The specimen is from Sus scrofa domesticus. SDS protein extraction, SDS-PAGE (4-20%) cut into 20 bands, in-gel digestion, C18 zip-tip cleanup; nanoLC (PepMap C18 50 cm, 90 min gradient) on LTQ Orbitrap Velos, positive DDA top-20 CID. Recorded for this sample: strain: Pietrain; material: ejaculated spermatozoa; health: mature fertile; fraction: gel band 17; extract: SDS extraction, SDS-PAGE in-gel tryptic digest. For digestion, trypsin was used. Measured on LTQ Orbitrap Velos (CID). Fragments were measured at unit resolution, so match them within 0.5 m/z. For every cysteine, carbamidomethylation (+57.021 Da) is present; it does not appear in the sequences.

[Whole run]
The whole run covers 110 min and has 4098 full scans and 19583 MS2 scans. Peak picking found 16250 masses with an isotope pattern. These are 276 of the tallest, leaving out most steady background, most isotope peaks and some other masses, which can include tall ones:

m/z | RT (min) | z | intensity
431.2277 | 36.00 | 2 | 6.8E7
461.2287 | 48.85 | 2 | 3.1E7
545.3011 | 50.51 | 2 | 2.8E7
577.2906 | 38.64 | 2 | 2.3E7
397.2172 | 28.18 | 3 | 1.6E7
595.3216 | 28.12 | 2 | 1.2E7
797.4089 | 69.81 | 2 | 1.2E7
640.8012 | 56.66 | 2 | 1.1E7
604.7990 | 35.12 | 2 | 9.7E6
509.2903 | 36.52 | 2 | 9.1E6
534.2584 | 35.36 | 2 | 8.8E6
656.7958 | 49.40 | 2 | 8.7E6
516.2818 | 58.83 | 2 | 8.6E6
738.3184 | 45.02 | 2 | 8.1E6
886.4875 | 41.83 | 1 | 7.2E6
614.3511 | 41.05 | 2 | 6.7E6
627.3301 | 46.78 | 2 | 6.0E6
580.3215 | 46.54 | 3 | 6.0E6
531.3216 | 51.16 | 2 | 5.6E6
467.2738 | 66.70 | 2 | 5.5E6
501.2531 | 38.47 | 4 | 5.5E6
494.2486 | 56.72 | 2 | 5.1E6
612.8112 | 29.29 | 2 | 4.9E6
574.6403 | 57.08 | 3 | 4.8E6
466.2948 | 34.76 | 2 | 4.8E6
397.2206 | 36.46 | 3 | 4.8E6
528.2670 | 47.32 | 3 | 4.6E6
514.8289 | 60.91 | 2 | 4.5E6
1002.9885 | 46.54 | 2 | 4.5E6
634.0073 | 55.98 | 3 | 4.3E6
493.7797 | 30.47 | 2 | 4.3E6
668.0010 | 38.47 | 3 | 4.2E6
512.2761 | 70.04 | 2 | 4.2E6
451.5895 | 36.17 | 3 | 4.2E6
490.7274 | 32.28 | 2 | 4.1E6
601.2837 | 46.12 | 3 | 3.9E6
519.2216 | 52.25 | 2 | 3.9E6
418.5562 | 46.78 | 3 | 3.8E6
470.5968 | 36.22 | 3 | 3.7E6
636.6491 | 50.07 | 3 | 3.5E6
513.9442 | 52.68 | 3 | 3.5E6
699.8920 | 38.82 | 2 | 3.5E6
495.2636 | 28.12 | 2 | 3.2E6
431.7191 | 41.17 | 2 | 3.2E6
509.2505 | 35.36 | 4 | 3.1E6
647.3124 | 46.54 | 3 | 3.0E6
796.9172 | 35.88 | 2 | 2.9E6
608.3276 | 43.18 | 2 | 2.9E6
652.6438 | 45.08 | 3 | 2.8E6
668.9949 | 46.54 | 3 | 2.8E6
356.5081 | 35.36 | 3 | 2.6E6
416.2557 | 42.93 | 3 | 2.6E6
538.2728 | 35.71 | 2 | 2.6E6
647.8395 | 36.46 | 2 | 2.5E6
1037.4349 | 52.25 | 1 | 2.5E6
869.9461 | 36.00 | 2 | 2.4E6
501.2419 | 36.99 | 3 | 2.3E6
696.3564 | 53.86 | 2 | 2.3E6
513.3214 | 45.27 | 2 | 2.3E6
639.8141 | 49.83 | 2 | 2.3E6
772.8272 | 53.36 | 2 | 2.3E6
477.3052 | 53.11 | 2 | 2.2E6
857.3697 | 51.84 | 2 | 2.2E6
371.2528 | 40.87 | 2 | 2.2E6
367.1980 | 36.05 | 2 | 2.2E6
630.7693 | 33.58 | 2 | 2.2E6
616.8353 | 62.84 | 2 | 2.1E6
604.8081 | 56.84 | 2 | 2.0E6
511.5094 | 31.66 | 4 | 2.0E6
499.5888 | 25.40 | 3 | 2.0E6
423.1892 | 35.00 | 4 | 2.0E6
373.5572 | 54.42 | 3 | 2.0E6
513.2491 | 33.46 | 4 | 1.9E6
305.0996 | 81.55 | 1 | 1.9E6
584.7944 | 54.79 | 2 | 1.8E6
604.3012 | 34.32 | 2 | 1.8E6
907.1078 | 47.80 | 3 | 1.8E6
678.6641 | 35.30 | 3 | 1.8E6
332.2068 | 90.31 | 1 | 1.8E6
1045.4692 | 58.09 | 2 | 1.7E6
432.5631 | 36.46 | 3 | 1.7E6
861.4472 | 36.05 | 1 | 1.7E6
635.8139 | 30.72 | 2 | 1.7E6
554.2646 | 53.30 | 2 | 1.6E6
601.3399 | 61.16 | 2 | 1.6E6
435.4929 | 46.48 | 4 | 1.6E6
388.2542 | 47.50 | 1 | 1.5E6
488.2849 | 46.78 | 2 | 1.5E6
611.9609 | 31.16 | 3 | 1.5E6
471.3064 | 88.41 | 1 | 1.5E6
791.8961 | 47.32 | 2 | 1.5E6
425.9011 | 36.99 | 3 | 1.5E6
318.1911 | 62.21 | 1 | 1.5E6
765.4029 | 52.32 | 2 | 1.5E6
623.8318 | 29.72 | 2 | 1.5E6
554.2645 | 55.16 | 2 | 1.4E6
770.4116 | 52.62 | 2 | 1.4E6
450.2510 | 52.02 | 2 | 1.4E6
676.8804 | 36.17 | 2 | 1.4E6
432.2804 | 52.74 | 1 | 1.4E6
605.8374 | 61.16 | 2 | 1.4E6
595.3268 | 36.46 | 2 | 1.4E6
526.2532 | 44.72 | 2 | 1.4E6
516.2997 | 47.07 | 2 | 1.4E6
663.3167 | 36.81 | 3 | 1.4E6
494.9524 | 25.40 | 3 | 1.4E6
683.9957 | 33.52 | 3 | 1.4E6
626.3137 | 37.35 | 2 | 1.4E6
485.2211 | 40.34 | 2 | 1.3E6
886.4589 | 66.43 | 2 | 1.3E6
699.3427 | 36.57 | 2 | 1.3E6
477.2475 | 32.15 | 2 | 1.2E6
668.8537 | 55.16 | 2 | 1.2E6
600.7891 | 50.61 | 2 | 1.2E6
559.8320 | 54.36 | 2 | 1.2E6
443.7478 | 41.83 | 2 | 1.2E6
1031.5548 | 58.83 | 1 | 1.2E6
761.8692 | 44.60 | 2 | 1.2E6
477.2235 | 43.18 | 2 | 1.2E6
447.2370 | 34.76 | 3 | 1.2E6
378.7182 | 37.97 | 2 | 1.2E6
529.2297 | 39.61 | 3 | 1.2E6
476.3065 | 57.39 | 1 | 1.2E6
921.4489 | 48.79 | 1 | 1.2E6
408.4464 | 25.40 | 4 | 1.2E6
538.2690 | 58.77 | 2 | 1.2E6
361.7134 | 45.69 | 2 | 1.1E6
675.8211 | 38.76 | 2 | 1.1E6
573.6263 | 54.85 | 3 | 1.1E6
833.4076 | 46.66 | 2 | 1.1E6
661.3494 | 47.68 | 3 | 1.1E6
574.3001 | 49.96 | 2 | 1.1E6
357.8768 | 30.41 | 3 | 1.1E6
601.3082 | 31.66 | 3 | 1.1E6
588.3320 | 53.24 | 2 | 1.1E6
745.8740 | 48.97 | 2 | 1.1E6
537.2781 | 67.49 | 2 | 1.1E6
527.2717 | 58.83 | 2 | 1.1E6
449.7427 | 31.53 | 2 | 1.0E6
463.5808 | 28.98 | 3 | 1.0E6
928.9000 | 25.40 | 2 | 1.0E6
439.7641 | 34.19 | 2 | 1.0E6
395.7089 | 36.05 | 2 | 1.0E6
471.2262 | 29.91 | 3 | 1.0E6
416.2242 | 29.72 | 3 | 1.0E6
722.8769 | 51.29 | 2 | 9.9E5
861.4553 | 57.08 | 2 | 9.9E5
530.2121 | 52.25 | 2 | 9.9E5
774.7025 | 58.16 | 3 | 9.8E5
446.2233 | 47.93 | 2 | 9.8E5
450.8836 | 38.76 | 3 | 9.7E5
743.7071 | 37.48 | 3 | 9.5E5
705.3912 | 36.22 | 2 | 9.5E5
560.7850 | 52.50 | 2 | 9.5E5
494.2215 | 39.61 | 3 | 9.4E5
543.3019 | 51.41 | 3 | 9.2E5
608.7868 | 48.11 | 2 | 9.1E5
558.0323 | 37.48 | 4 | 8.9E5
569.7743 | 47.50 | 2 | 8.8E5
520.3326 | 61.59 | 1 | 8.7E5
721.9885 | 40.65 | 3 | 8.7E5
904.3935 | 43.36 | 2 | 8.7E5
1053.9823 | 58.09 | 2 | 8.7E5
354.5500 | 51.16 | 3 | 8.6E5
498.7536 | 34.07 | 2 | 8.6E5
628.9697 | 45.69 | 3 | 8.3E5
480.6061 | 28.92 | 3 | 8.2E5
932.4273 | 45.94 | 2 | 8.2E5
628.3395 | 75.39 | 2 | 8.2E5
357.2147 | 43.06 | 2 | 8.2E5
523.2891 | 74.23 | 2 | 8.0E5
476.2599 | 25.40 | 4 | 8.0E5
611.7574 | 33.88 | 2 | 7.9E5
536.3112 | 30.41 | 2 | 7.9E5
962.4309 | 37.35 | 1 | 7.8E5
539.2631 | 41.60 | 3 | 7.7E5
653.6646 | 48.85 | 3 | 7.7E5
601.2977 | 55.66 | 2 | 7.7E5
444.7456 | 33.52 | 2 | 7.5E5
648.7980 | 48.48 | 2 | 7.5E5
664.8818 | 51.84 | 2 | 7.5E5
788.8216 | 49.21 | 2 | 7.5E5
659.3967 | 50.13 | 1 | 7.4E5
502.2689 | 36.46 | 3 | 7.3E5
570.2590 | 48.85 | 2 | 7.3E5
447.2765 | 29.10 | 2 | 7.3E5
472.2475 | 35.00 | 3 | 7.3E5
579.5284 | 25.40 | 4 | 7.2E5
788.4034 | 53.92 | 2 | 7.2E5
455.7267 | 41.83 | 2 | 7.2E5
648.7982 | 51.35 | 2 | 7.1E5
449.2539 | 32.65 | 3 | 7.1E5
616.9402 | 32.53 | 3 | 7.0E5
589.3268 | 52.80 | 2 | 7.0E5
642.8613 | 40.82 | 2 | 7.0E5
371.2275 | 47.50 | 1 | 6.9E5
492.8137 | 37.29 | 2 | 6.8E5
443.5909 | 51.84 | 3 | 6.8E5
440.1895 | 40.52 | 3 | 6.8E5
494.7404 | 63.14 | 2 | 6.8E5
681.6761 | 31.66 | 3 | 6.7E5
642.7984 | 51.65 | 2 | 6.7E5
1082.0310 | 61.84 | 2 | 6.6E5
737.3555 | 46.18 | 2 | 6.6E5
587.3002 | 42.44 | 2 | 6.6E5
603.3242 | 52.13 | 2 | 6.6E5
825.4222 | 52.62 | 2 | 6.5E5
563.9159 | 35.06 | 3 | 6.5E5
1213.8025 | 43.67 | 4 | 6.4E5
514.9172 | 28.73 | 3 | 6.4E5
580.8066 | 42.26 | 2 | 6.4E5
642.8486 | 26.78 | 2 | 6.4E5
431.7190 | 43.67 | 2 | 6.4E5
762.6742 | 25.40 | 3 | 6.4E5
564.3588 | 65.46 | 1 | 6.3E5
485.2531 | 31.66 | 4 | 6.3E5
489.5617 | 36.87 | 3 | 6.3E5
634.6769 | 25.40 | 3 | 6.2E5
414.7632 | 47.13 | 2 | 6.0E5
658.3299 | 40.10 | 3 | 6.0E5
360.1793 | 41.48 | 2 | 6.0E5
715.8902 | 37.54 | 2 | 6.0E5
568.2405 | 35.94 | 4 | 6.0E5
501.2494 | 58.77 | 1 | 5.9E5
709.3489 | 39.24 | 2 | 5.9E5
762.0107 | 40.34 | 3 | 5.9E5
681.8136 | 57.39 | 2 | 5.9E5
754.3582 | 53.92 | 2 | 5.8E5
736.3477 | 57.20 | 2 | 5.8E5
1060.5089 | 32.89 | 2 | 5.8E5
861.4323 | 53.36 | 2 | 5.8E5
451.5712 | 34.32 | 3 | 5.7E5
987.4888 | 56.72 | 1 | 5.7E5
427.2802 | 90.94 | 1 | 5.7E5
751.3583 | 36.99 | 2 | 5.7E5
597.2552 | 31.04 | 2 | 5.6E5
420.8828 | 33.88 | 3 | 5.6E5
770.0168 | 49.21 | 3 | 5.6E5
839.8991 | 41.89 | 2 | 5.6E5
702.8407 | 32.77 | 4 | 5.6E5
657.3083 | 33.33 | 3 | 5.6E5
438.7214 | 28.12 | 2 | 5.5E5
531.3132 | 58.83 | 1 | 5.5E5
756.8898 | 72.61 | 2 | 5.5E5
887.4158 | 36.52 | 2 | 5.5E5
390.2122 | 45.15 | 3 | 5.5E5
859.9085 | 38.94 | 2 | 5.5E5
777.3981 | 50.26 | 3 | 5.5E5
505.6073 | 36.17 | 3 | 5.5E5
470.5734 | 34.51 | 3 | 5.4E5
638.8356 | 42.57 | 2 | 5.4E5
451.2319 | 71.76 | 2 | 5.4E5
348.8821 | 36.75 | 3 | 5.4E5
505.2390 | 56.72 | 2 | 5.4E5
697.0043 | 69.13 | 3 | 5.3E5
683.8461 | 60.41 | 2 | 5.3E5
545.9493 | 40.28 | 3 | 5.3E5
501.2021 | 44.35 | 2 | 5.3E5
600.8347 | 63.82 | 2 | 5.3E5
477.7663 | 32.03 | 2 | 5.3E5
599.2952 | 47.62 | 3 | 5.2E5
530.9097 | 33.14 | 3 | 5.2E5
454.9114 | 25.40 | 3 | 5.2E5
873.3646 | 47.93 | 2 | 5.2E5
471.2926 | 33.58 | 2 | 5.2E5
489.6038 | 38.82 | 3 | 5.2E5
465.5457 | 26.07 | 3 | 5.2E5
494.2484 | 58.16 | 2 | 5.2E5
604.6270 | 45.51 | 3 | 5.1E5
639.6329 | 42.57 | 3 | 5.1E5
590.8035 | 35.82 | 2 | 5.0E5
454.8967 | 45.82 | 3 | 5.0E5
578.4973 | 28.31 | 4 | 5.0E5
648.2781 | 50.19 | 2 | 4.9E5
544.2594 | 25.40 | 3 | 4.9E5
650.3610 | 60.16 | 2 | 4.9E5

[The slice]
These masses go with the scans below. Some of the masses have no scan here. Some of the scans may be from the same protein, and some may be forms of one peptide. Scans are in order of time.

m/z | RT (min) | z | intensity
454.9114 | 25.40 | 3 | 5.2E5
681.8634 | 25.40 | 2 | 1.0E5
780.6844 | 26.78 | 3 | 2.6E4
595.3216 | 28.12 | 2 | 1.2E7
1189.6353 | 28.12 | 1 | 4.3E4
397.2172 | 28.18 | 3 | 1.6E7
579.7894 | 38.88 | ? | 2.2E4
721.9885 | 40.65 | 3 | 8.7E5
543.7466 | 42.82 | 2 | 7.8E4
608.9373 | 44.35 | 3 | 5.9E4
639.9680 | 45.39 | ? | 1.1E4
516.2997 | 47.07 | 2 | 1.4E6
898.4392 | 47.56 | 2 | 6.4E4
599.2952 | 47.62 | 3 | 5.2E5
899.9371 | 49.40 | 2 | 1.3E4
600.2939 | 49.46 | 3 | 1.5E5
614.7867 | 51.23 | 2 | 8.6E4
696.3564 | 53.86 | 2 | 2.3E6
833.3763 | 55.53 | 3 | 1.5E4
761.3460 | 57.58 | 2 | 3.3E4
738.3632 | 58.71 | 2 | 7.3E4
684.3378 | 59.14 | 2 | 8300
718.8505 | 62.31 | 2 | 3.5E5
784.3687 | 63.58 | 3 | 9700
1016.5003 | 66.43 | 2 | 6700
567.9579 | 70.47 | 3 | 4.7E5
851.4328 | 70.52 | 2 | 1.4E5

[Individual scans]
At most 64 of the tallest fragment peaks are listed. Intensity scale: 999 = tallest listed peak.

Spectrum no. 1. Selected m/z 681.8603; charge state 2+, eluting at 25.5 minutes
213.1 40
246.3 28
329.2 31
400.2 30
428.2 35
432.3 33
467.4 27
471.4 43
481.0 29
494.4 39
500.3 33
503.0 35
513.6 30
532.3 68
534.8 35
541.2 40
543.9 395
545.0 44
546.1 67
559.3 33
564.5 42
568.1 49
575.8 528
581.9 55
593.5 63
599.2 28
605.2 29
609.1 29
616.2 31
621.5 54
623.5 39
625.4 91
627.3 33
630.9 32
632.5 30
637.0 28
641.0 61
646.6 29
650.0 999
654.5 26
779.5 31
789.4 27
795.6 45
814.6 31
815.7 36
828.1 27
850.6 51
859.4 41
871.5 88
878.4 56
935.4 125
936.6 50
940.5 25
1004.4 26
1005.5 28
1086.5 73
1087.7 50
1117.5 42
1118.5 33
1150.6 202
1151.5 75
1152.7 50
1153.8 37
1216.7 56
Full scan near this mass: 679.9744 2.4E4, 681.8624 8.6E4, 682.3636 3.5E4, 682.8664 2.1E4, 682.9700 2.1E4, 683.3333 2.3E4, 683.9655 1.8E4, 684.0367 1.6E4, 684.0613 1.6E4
First choice: IVSGAGGM[+15.9949]KNWVK, probability 0.99
Ions assigned:
213.1	b2
246.3	y2
329.2	a4
400.2	a5
428.2	b5
432.3	y3
546.1	y4
575.8	y11^2
625.4	y12^2
878.4	y7
935.4	y8
1117.5	b11
1118.5	b11 M+1
1150.6	y11
1151.5	y11 M+1
1216.7	b12

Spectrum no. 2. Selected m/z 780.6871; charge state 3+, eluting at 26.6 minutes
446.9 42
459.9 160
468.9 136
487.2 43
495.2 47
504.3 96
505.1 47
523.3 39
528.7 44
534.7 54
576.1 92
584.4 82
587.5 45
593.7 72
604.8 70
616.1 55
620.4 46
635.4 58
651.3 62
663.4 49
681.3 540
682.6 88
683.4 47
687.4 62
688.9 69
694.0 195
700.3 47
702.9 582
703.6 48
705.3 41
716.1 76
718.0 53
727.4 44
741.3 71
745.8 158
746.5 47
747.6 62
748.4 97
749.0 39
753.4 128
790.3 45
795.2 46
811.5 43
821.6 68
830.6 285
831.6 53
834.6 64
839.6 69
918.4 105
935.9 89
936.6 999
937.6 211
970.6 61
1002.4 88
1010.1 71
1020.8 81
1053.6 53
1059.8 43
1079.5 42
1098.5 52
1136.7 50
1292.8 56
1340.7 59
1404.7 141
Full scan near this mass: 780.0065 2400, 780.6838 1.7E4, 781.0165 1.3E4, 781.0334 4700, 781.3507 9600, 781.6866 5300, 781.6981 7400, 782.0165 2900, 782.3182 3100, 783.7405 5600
First choice: TRDPTEESCGAEAPGTPPGEGPK, probability 0.90
Ions assigned:
468.9	y10^2
487.2	y5
504.3	y11^2
584.4	y6
663.4	y7-H2O
681.3	y7
694.0	b13-H2O^2
700.3	b6
702.9	b13^2
811.5	b7-H2O
830.6	b16^2
839.6	y9
918.4	b18-H2O^2 or y10-H2O
935.9	y19^2
936.6	y10
937.6	y10 M+1
1020.8	b20^2
1136.7	y12
1404.7	b13

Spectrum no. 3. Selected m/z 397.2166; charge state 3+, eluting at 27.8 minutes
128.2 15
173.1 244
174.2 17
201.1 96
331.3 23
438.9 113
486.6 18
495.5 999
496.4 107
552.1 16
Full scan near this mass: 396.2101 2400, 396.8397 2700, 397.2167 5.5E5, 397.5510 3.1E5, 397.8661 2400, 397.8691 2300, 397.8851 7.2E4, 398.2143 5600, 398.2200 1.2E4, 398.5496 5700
First choice: SLINRCDLAK, probability 0.99
Ions assigned:
173.1	a2
201.1	b2
331.3	y3
438.9	y7^2
495.5	y8^2

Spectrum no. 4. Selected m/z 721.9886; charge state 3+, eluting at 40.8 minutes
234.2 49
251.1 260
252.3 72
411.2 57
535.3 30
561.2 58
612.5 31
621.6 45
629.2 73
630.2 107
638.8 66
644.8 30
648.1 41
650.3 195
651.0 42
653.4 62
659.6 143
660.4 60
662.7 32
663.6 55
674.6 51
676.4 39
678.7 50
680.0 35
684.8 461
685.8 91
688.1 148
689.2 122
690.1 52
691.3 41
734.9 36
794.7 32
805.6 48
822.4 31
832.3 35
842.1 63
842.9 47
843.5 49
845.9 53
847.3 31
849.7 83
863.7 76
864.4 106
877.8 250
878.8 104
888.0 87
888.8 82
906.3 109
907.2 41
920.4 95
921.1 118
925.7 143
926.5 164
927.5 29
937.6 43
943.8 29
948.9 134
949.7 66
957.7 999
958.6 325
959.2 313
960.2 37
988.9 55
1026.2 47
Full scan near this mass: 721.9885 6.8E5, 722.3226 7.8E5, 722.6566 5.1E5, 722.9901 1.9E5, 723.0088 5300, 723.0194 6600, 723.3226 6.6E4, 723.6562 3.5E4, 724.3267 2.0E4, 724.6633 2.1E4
First choice: LHCAGRPLSYW[+31.9898]M[+15.9949]TGCHLG, probability 0.65; or LHCAGRPLSYW[+31.9898]MTGCH[+15.9949]LG, probability 0.05; or another sequence or form, probability 0.30
Ions assigned for the leading candidate:
251.1	b2
411.2	b3
630.2	y10^2
659.6	b16^3
684.8	y17^3
842.1	y14^2
877.8	y15^2
920.4	b15^2
957.7	y16^2

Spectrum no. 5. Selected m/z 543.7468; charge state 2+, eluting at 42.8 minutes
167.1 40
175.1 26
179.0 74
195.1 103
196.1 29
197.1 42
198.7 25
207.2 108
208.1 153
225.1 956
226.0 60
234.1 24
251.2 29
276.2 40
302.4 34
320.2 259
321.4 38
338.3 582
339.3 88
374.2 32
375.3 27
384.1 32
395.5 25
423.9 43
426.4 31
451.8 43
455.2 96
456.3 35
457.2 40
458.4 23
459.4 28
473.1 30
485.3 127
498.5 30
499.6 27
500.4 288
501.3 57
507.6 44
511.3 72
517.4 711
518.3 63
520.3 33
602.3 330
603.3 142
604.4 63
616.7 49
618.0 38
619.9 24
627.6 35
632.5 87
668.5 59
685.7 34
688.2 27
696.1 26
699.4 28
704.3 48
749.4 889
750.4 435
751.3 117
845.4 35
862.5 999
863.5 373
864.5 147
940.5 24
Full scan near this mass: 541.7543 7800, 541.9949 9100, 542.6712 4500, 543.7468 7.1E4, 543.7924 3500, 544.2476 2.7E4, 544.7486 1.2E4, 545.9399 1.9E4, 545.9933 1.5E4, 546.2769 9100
First choice: none found

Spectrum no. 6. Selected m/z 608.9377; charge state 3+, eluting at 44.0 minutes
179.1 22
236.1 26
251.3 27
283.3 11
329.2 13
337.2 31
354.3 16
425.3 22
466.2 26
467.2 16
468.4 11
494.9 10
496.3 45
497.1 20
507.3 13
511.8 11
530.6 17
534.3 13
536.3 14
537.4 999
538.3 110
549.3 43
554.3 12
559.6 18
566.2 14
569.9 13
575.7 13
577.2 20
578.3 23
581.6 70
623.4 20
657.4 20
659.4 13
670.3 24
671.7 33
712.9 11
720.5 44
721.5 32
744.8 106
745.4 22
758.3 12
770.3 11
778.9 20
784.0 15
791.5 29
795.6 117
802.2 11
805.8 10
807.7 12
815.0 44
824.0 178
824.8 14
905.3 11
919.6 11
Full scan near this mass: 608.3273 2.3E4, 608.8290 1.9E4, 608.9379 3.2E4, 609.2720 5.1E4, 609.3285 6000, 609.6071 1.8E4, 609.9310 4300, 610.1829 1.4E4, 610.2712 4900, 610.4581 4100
First choice: LHCAGRPLSYWM[+15.9949]TGC, probability 0.90; or LHCAGRPLSYW[+15.9949]MTGC, probability 0.10
Ions assigned for the leading candidate:
179.1	y1
236.1	y2
251.3	b2
337.2	y3
466.2	y4-H2O
578.3	b10^2
670.3	y5
671.7	b11^2
744.8	b12^2
795.6	b13^2
815.0	b14-H2O^2
824.0	b14^2

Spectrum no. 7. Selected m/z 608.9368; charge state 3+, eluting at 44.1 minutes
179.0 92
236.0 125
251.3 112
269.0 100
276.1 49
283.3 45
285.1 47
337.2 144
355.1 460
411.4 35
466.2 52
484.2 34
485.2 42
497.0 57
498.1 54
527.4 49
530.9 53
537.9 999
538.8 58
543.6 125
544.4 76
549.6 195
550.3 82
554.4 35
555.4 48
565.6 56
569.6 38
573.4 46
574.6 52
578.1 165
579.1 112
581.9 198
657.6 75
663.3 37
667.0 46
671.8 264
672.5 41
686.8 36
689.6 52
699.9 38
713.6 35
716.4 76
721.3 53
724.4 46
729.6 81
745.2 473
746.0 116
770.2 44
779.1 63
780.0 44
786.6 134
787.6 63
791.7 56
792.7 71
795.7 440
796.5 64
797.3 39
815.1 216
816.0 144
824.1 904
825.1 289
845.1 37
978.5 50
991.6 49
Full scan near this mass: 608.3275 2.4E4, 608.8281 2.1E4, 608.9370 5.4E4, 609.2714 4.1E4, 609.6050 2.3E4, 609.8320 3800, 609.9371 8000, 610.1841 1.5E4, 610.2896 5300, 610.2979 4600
The same precursor as scan 6 and at about the same time. The peaks in common include that scan's b10^2, b11^2, b12^2, b13^2, b14^2, y1, y2 and y3.
First choice: LHCAGRPLSYWM[+15.9949]TGC, probability 0.98
Ions assigned:
179.0	y1
236.0	y2
251.3	b2
337.2	y3
411.4	b3
466.2	y4-H2O
484.2	y4
578.1	b10^2
671.8	b11^2
672.5	y11^2
745.2	b12^2
786.6	b13-H2O^2
795.7	b13^2
824.1	b14^2

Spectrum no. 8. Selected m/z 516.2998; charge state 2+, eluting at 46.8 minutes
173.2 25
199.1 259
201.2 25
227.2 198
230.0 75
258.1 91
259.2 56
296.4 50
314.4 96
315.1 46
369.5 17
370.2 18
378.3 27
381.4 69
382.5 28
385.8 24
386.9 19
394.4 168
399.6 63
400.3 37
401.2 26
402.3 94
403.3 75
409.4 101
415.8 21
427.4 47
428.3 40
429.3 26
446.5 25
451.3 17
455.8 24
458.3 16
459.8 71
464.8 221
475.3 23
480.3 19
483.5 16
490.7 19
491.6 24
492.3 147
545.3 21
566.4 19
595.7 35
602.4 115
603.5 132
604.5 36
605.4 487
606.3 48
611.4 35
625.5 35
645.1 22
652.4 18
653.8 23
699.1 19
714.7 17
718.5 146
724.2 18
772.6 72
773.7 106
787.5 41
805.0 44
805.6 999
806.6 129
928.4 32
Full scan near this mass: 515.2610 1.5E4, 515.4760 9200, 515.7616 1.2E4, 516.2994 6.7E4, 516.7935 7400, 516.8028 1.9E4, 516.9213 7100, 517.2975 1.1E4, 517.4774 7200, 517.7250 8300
First choice: LLSIINCAK, probability 0.99
Ions assigned:
199.1	a2
201.2	y2-NH3
227.2	b2
296.4	b3-H2O
314.4	b3
378.3	y3
394.4	y7-H2O^2
409.4	b4-H2O
427.4	b4
459.8	y8^2
475.3	y4-NH3
492.3	y4
605.4	y5
606.3	y5 M+1
718.5	y6
787.5	y7-H2O
805.6	y7
806.6	y7 M+1

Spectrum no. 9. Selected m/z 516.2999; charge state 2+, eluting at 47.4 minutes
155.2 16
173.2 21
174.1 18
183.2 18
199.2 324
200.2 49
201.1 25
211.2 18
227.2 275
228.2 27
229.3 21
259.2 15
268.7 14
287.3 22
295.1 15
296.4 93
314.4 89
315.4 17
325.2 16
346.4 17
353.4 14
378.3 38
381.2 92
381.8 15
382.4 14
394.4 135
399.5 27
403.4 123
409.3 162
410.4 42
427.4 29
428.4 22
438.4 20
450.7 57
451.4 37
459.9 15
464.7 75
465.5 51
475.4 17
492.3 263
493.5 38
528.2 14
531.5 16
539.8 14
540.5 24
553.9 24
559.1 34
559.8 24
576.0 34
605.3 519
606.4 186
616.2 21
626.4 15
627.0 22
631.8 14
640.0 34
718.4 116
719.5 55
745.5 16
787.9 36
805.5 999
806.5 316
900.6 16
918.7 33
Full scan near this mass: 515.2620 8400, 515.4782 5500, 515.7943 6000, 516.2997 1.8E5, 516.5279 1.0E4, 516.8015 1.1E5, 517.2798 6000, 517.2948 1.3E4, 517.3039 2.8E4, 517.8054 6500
The same precursor as scan 8. The peaks in common include that scan's b2, b3, b4, y3, y4, y5, y6 and y7.
First choice: LLSIINCAK, probability 0.99
Ions assigned:
199.2	a2
227.2	b2
314.4	b3
378.3	y3
394.4	y7-H2O^2
403.4	y7^2
409.3	b4-H2O
410.4	b4-H2O M+1
427.4	b4
492.3	y4
540.5	b5
605.3	y5
606.4	y5 M+1
718.4	y6
719.5	y6 M+1
805.5	y7
806.5	y7 M+1

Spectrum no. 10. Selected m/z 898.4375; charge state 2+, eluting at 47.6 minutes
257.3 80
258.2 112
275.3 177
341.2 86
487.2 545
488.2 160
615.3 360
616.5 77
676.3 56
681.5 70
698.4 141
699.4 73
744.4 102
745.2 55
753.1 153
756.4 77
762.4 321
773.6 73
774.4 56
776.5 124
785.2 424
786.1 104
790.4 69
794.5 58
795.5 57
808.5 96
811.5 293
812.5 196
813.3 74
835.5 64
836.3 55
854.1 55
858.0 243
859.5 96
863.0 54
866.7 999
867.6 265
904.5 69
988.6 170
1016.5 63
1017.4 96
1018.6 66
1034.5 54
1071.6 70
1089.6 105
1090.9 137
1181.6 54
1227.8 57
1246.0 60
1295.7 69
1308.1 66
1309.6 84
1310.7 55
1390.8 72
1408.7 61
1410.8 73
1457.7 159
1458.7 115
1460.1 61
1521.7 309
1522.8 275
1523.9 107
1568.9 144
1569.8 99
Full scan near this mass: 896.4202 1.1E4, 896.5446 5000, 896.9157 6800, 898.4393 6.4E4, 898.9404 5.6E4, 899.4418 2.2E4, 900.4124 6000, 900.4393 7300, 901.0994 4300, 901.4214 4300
First choice: NLCTW[+31.9898]TILM[+15.9949]KPDQK, probability 0.90
Ions assigned:
257.3	y2-H2O
258.2	y2-NH3
275.3	y2
487.2	y4
488.2	y4 M+1
615.3	y5
616.5	y5 M+1
744.4	y6-H2O
745.2	y6-H2O M+1
762.4	y6
785.2	y12^2
790.4	b6-H2O
808.5	b6
904.5	b7-NH3
988.6	y8
1016.5	b8-H2O
1034.5	b8
1071.6	y9-H2O
1089.6	y9
1181.6	b9
1309.6	b10
1310.7	b10 M+1
1390.8	y11-H2O
1408.7	y11
1521.7	b12
1522.8	b12 M+1
1568.9	y12
1569.8	y12 M+1

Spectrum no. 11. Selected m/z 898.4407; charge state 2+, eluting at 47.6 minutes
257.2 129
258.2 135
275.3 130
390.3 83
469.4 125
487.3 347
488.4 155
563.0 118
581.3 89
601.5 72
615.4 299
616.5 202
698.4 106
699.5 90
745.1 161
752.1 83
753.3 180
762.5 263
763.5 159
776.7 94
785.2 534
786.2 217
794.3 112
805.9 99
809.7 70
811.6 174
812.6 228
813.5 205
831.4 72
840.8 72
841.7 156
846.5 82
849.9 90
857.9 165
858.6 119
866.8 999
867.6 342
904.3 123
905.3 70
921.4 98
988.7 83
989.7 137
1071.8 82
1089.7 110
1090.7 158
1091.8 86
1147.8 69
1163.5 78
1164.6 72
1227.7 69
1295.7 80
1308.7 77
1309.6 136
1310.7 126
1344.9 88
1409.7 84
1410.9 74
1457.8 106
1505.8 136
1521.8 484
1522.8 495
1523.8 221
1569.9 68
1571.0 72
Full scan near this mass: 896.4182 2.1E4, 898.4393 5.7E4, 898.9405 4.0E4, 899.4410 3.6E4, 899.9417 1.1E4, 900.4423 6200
The same precursor as scan 10 and at about the same time. Recurring here: that scan's b12, y2, y4, y5, y6, y8, y9 and y12^2.
First choice: NLCTW[+31.9898]TILM[+15.9949]KPDQK, probability 0.90
Ions assigned:
257.2	y2-H2O
258.2	y2-NH3
275.3	y2
390.3	y3
469.4	y4-H2O
487.3	y4
488.4	y4 M+1
615.4	y5
762.5	y6
763.5	y6 M+1
785.2	y12^2
841.7	y13^2
904.3	b7-NH3
905.3	b7-NH3 M+1
921.4	b7
988.7	y8
1089.7	y9
1163.5	b9-H2O
1309.6	b10
1310.7	b10 M+1
1521.8	b12
1522.8	b12 M+1

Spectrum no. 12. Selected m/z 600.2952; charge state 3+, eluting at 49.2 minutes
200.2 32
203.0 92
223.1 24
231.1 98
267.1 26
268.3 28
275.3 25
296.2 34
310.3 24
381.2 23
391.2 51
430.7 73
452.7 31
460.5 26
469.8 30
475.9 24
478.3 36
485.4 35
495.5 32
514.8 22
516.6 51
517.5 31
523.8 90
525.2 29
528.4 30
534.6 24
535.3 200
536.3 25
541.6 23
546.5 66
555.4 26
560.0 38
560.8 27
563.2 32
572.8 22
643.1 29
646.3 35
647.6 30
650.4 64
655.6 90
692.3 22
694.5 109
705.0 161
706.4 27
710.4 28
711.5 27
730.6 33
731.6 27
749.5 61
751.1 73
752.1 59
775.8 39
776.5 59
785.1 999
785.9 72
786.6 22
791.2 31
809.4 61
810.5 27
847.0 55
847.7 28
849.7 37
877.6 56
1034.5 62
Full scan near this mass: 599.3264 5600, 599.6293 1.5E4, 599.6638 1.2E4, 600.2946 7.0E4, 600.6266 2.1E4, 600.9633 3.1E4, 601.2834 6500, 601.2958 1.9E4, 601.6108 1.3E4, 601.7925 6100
First choice: TECVW[+31.9898]TLQVDPKYK, probability 0.90
Ions assigned:
203.0	a2
231.1	b2
310.3	y2
391.2	b3
523.8	y12^3
535.3	y4
536.3	y4 M+1
546.5	y9^2
650.4	y5
655.6	y10^2
705.0	y11^2
749.5	y6
785.1	y12^2
809.4	b6
810.5	b6 M+1
849.7	y13^2
877.6	y7

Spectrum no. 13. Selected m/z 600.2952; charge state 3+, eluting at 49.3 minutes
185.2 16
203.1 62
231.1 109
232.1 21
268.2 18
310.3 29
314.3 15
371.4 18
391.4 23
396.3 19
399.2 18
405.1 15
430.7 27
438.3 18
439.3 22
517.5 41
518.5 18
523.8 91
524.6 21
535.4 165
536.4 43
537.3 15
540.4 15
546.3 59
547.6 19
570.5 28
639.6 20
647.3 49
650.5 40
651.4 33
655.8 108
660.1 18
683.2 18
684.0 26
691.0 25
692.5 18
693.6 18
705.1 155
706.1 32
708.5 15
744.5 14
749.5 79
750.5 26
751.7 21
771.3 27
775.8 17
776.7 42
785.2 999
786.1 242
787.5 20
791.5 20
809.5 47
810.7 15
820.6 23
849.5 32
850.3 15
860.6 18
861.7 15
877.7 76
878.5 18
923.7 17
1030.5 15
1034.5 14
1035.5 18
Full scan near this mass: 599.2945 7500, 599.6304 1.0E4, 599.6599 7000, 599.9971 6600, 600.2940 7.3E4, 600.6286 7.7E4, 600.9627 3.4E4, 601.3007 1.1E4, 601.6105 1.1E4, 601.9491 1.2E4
Same precursor as scan 12 and at about the same time. Shared peaks include that scan's y5, y6, y7, y10^2, y11^2, y12^2, y12^3 and y13^2.
First choice: TECVW[+31.9898]TLQVDPKYK, probability 0.90
Ions assigned:
203.1	a2
231.1	b2
310.3	y2
391.4	b3
439.3	y7^2
523.8	y12^3
535.4	y4
536.4	y4 M+1
650.5	y5
655.8	y10^2
705.1	y11^2
749.5	y6
750.5	y6 M+1
785.2	y12^2
791.5	b6-H2O
809.5	b6
810.7	b6 M+1
849.5	y13^2
877.7	y7
878.5	y7 M+1

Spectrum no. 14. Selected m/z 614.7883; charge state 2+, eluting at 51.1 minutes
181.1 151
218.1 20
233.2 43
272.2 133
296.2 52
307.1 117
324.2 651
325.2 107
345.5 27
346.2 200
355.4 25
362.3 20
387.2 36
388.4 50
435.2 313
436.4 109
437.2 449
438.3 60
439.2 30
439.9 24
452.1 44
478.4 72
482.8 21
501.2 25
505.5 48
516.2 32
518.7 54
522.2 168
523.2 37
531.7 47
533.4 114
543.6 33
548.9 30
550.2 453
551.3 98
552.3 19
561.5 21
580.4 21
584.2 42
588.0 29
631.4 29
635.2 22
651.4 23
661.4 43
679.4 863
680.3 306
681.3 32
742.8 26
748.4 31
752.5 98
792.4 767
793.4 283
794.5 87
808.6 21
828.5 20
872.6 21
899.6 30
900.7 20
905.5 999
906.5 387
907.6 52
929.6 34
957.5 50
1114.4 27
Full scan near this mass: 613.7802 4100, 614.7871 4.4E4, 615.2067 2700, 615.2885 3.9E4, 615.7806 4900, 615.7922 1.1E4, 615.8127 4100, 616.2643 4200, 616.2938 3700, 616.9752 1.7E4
First choice: YCLIEDYPR, probability 0.99
Ions assigned:
272.2	y2
296.2	a2
307.1	b2-NH3
324.2	b2
435.2	y3
436.4	y3 M+1
437.2	b3
438.3	b3 M+1
533.4	y8^2
550.2	y4
551.3	y4 M+1
651.4	a5
679.4	y5
680.3	y5 M+1
792.4	y6
793.4	y6 M+1
905.5	y7
906.5	y7 M+1
957.5	b7

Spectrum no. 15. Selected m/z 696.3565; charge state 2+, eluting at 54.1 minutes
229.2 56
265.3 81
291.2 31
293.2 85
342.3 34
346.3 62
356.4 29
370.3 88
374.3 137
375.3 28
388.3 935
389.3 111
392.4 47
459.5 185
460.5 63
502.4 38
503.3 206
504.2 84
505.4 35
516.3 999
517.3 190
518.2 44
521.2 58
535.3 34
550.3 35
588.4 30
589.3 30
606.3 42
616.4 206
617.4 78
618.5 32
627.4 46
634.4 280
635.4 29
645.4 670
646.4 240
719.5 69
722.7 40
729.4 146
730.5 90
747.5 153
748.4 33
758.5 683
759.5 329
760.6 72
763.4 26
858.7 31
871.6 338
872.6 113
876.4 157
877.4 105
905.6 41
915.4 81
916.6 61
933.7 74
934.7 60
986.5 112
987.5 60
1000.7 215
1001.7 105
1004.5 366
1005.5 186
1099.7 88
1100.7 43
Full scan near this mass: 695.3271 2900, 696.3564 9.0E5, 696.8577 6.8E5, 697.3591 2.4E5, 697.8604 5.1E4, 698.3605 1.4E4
First choice: EYVEILEGAPGSK, probability 0.99
Ions assigned:
265.3	a2
291.2	y3
293.2	b2
370.3	y4-H2O
374.3	b3-H2O
375.3	b3-H2O M+1
388.3	y4
389.3	y4 M+1
392.4	b3
459.5	y5
460.5	y5 M+1
503.3	b4-H2O
504.2	b4-H2O M+1
516.3	y6
517.3	y6 M+1
521.2	b4
606.3	a5
616.4	b5-H2O
617.4	b5-H2O M+1
627.4	y7-H2O
634.4	b5
635.4	b5 M+1
645.4	y7
646.4	y7 M+1
719.5	a6
729.4	b6-H2O
730.5	b6-H2O M+1
747.5	b6
748.4	b6 M+1
758.5	y8
759.5	y8 M+1
858.7	b7-H2O
871.6	y9
872.6	y9 M+1
876.4	b7
877.4	b7 M+1
905.6	a8
915.4	b8-H2O
933.7	b8
986.5	b9-H2O
987.5	b9-H2O M+1
1000.7	y10
1001.7	y10 M+1
1004.5	b9
1005.5	b9 M+1
1099.7	y11
1100.7	y11 M+1

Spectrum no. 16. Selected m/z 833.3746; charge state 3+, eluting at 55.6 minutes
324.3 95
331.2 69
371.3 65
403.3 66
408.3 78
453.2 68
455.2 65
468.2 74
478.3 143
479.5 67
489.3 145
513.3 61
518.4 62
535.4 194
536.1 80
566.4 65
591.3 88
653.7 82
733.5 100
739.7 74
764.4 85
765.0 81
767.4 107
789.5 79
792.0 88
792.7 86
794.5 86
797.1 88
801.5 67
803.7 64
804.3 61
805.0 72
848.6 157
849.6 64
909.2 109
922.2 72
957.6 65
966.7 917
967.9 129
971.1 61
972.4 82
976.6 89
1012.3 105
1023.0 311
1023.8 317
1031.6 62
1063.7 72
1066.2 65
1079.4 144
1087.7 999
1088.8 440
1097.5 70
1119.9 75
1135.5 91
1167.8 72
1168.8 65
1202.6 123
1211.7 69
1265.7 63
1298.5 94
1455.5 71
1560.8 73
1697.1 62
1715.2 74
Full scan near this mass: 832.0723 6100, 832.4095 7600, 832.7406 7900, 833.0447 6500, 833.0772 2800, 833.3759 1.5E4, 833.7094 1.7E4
First choice: YCEINEYGGNSFSKPCIFPSK with an M+1 precursor, probability 0.80; or YCEINEYGGN[+0.9840]SFSKPCIFPSK, probability 0.05; or another sequence or form, probability 0.15
Ions assigned for the leading candidate:
324.3	b2
331.2	y3
453.2	b3
478.3	y4
566.4	b4
591.3	y5
733.5	y6-H2O
848.6	y7
849.6	y7 M+1
957.6	y17-H2O^2
966.7	y17^2
972.4	b7
976.6	y8
1012.3	b8-NH3
1023.0	y18^2
1063.7	y9
1087.7	y19^2

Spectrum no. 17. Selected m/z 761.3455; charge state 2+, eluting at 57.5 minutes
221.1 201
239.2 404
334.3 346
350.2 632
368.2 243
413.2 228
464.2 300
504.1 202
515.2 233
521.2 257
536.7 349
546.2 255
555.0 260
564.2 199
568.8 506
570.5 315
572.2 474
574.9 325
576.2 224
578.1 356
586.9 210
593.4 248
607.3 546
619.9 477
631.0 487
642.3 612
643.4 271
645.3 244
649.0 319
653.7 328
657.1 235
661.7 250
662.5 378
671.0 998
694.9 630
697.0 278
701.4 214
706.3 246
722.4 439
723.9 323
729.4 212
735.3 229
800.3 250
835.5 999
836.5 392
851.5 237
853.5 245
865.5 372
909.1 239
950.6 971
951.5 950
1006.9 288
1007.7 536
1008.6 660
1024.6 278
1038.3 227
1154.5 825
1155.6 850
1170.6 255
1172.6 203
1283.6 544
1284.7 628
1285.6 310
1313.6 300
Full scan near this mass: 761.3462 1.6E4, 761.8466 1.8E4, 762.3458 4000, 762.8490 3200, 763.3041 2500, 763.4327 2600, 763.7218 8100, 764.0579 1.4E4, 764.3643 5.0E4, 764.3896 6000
First choice: VLHQEDLDGFEGY, probability 0.99
Ions assigned:
221.1	y2-H2O
239.2	y2
350.2	b3
368.2	y3
515.2	y4
572.2	y5
607.3	b5
671.0	b12^2
722.4	b6
800.3	y7
835.5	b7
836.5	b7 M+1
950.6	b8
1007.7	b9
1154.5	b10
1172.6	y10
1283.6	b11

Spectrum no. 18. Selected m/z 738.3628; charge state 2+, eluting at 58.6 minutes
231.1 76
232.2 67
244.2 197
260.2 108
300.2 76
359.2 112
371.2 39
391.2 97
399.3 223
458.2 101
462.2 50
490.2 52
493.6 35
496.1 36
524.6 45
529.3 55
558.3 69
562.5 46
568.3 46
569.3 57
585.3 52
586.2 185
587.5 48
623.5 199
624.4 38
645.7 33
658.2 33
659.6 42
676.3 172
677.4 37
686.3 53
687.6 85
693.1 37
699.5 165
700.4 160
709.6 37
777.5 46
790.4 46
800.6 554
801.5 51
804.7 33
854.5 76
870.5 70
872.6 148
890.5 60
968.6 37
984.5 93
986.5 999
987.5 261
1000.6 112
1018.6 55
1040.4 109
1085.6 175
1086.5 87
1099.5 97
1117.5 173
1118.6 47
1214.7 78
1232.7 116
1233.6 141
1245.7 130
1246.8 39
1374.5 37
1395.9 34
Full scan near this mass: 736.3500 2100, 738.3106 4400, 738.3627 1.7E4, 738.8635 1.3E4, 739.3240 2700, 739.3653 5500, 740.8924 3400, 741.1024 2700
Against scan 12, the neutral mass is about 323.15 Da lighter. The peaks in common include scan 12's b2 and b3. Moved by the same mass, divided by the ion's charge: scan 12's y12^2 to 623.5 (y10^2 here).
First choice: TECVWTLQVDPK, probability 0.99
Ions assigned:
231.1	b2
244.2	y2
359.2	y3
391.2	b3
458.2	y4
462.2	a4
490.2	b4
568.3	y5-H2O
569.3	y5-NH3
586.2	y5
623.5	y10^2
658.2	b5-H2O
676.3	b5
677.4	b5 M+1
699.5	y6
800.6	y7
801.5	y7 M+1
890.5	b7
968.6	y8-H2O
986.5	y8
987.5	y8 M+1
1085.6	y9
1086.5	y9 M+1
1099.5	b9-H2O
1117.5	b9
1118.6	b9 M+1
1214.7	b10-H2O
1232.7	b10
1245.7	y10
1246.8	y10 M+1

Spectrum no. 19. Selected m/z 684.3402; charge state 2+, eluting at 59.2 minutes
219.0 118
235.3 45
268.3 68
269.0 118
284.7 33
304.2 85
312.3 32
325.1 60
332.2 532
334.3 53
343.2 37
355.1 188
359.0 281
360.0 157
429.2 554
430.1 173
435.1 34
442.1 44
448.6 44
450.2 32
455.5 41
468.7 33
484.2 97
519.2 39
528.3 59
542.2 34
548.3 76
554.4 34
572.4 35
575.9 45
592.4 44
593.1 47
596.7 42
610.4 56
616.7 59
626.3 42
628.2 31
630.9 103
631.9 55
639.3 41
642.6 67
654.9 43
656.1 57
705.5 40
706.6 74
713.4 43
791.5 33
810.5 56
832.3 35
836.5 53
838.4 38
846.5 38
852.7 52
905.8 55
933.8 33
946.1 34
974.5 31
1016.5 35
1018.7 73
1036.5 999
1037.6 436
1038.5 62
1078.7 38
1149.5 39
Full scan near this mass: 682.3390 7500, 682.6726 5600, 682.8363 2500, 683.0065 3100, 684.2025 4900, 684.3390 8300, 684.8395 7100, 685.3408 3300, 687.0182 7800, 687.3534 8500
First choice: M[+15.9949]AIPYLN[+0.9840]LACGK, probability 0.90
Ions assigned:
219.0	b2
304.2	a3
332.2	b3 or y6^2
429.2	b4
430.1	b4 M+1
435.1	y4
548.3	y5
592.4	b5
1036.5	y9
1037.6	y9 M+1
1149.5	y10

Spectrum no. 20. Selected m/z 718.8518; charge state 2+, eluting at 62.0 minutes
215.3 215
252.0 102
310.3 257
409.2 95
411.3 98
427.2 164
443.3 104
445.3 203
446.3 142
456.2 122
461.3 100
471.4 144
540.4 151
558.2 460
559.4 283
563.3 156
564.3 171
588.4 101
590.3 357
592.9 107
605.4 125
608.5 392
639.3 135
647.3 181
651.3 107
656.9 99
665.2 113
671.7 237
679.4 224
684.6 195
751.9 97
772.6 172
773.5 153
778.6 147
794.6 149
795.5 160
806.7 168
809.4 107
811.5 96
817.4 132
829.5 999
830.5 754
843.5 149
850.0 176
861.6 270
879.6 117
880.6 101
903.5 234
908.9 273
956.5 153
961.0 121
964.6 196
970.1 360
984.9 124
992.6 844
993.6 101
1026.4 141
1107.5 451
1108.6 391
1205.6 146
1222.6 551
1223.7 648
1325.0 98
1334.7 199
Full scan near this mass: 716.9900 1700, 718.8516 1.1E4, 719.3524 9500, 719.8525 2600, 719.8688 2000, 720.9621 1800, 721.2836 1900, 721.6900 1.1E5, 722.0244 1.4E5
First choice: LTDDYGTIFTYK, probability 0.99
Ions assigned:
215.3	b2
310.3	y2
411.3	y3
427.2	b4-H2O
445.3	b4
540.4	y4-H2O
558.2	y4
590.3	b5-H2O
608.5	b5
647.3	b6-H2O
665.2	b6
772.6	y6
811.5	y7-H2O
829.5	y7
879.6	b8
992.6	y8
993.6	y8 M+1
1107.5	y9
1108.6	y9 M+1
1205.6	y10-NH3
1222.6	y10

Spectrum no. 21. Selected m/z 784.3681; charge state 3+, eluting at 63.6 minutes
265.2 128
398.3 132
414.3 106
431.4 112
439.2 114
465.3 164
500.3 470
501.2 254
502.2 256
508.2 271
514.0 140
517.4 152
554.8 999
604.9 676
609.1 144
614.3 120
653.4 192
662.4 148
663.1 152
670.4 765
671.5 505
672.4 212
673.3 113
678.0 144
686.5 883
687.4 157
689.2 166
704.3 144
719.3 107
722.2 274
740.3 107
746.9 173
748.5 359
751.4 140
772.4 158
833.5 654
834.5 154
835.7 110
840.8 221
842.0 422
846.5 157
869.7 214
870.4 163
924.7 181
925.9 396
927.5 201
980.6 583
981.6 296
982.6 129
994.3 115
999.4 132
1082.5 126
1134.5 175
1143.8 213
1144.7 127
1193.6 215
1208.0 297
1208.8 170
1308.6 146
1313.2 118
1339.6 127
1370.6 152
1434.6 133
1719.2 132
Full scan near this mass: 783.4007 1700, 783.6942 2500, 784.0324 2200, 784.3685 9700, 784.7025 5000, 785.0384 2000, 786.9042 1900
First choice: no reliable match

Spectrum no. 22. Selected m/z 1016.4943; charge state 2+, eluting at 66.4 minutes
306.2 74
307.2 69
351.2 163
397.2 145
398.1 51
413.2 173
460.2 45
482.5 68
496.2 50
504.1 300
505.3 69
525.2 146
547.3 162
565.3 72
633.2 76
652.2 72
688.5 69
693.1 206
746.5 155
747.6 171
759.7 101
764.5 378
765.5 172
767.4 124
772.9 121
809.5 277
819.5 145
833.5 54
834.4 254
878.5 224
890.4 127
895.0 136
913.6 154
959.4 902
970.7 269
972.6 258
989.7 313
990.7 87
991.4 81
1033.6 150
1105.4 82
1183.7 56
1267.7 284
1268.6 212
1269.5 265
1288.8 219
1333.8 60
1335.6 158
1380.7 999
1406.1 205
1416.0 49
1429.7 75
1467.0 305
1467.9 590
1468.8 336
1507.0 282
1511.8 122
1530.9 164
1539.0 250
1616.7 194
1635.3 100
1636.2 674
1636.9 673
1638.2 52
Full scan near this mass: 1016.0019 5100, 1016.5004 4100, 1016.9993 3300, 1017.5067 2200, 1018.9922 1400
First choice: DSGHPASPYEIIFLRDSQ, probability 0.99
Ions assigned:
397.2	b4
398.1	b4 M+1
547.3	b6-H2O
565.3	b6
652.2	b7
747.6	y6-H2O
764.5	b14^2
809.5	y14-H2O^2
878.5	y7
959.4	y17^2
1267.7	b12
1268.6	b12 M+1
1380.7	y11
1467.9	y12
1468.8	y12 M+1
1539.0	y13
1636.2	y14

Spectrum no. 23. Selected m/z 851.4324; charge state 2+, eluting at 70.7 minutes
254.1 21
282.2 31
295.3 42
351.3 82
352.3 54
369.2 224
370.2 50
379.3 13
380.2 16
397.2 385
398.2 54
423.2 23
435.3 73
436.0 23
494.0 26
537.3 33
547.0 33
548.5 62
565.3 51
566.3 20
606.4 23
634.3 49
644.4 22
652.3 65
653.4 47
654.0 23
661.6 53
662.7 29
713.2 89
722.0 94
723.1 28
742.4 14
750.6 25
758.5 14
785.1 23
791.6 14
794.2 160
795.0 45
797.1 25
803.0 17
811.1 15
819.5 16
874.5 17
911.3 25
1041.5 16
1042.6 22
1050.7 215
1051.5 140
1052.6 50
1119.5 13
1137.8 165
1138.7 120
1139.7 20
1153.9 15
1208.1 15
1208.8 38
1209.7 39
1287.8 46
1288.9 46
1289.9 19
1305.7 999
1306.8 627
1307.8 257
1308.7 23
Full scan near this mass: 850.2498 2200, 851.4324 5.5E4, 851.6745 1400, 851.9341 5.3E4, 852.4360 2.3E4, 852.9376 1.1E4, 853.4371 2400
Compared with scan 22, this peptide measures about 330.12 Da lighter. The peaks in common include scan 22's b4, b6 and b7. Shifted by that mass: that scan's y7 to 548.5 (y4 here), y11 to 1050.7 (y8 here), y12 to 1137.8 (y9 here), y13 to 1208.8 (y10 here), y14 to 1305.7 (y11 here).
First choice: DSGHPASPYEIIFLR, probability 0.99
Ions assigned:
369.2	a4
397.2	b4
398.2	b4 M+1
435.3	y3
537.3	a6
548.5	y4
565.3	b6
566.3	b6 M+1
634.3	b7-H2O
652.3	b7
661.6	y5
662.7	y5 M+1
713.2	y12-H2O^2
722.0	y12^2
750.6	y13^2
794.2	y14^2
1041.5	b10
1050.7	y8
1051.5	y8 M+1
1137.8	y9
1138.7	y9 M+1
1208.8	y10
1287.8	y11-H2O
1305.7	y11
1306.8	y11 M+1

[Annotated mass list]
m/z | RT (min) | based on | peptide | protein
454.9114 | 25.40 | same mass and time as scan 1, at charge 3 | IVSGAGGM[+15.9949]KNWVK | LYZL6
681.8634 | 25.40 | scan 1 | IVSGAGGM[+15.9949]KNWVK | LYZL6
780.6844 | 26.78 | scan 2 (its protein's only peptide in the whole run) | TRDPTEESCGAEAPGTPPGEGPK | Complex 1 LYR protein domain-containing protein (A0A8D1RUJ5) (rests on one peptide)
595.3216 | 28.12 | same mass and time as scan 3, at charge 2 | SLINRCDLAK | LYZL6
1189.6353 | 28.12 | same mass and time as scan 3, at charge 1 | SLINRCDLAK | LYZL6
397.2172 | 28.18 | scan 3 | SLINRCDLAK | LYZL6
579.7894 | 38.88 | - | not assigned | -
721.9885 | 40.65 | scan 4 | LHCAGRPLSYW[+31.9898]M[+15.9949]TGCHLG (uncertain) | LYZL6, if the peptide is right
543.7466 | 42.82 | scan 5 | not assigned | -
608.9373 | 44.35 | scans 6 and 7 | LHCAGRPLSYWM[+15.9949]TGC | LYZL6
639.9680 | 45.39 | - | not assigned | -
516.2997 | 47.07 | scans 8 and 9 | LLSIINCAK | LYZL6
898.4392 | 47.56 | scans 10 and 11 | NLCTW[+31.9898]TILM[+15.9949]KPDQK | Major seminal plasma glycoprotein PSP-II (P35496)
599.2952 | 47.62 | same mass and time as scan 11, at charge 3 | NLCTW[+31.9898]TILM[+15.9949]KPDQK | Major seminal plasma glycoprotein PSP-II (P35496)
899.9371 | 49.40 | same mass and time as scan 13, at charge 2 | TECVW[+31.9898]TLQVDPKYK | Major seminal plasma glycoprotein PSP-I (P35495)
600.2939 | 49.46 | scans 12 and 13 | TECVW[+31.9898]TLQVDPKYK | Major seminal plasma glycoprotein PSP-I (P35495)
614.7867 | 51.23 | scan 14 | YCLIEDYPR | ELSPBP1
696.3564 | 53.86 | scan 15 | EYVEILEGAPGSK | Major seminal plasma glycoprotein PSP-I (P35495)
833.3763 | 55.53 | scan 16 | YCEINEYGGNSFSKPCIFPSK with an M+1 precursor (modification uncertain) | ELSPBP1
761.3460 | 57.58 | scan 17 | VLHQEDLDGFEGY | LYZL6
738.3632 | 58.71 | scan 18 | TECVWTLQVDPK | Major seminal plasma glycoprotein PSP-I (P35495)
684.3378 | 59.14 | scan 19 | M[+15.9949]AIPYLN[+0.9840]LACGK | Major seminal plasma glycoprotein PSP-II (P35496)
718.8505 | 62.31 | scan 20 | LTDDYGTIFTYK | Major seminal plasma glycoprotein PSP-I (P35495)
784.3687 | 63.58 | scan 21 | not assigned | -
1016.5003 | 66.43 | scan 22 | DSGHPASPYEIIFLRDSQ | Major seminal plasma glycoprotein PSP-I (P35495)
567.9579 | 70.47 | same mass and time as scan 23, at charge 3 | DSGHPASPYEIIFLR | Major seminal plasma glycoprotein PSP-I (P35495)
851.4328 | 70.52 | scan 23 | DSGHPASPYEIIFLR | Major seminal plasma glycoprotein PSP-I (P35495)

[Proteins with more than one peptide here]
- Scans 1, 3, 6, 7, 8, 9 and 17: 5 peptides of Lysozyme like 6 (LYZL6, A0A8D0MBH6). These scans cover residues 20-42, 106-114, 116-128 and 131-145 of its 148 residues. Scan 4 may belong here too.
- Scans 10, 11 and 19: 2 peptides of Major seminal plasma glycoprotein PSP-II (P35496). These scans cover residues 49-62 and 65-76 of its 137 residues.
- Scans 12, 13, 15, 18, 20, 22 and 23: 6 peptides of Major seminal plasma glycoprotein PSP-I (P35495). These scans cover residues 34-45, 49-62, 77-89 and 115-132 of its 133 residues.
- Scans 14 and 16: 2 peptides of Epididymal sperm-binding protein 1 (ELSPBP1, Q7YR83). These scans cover residues 65-73 and 114-134 of its 223 residues.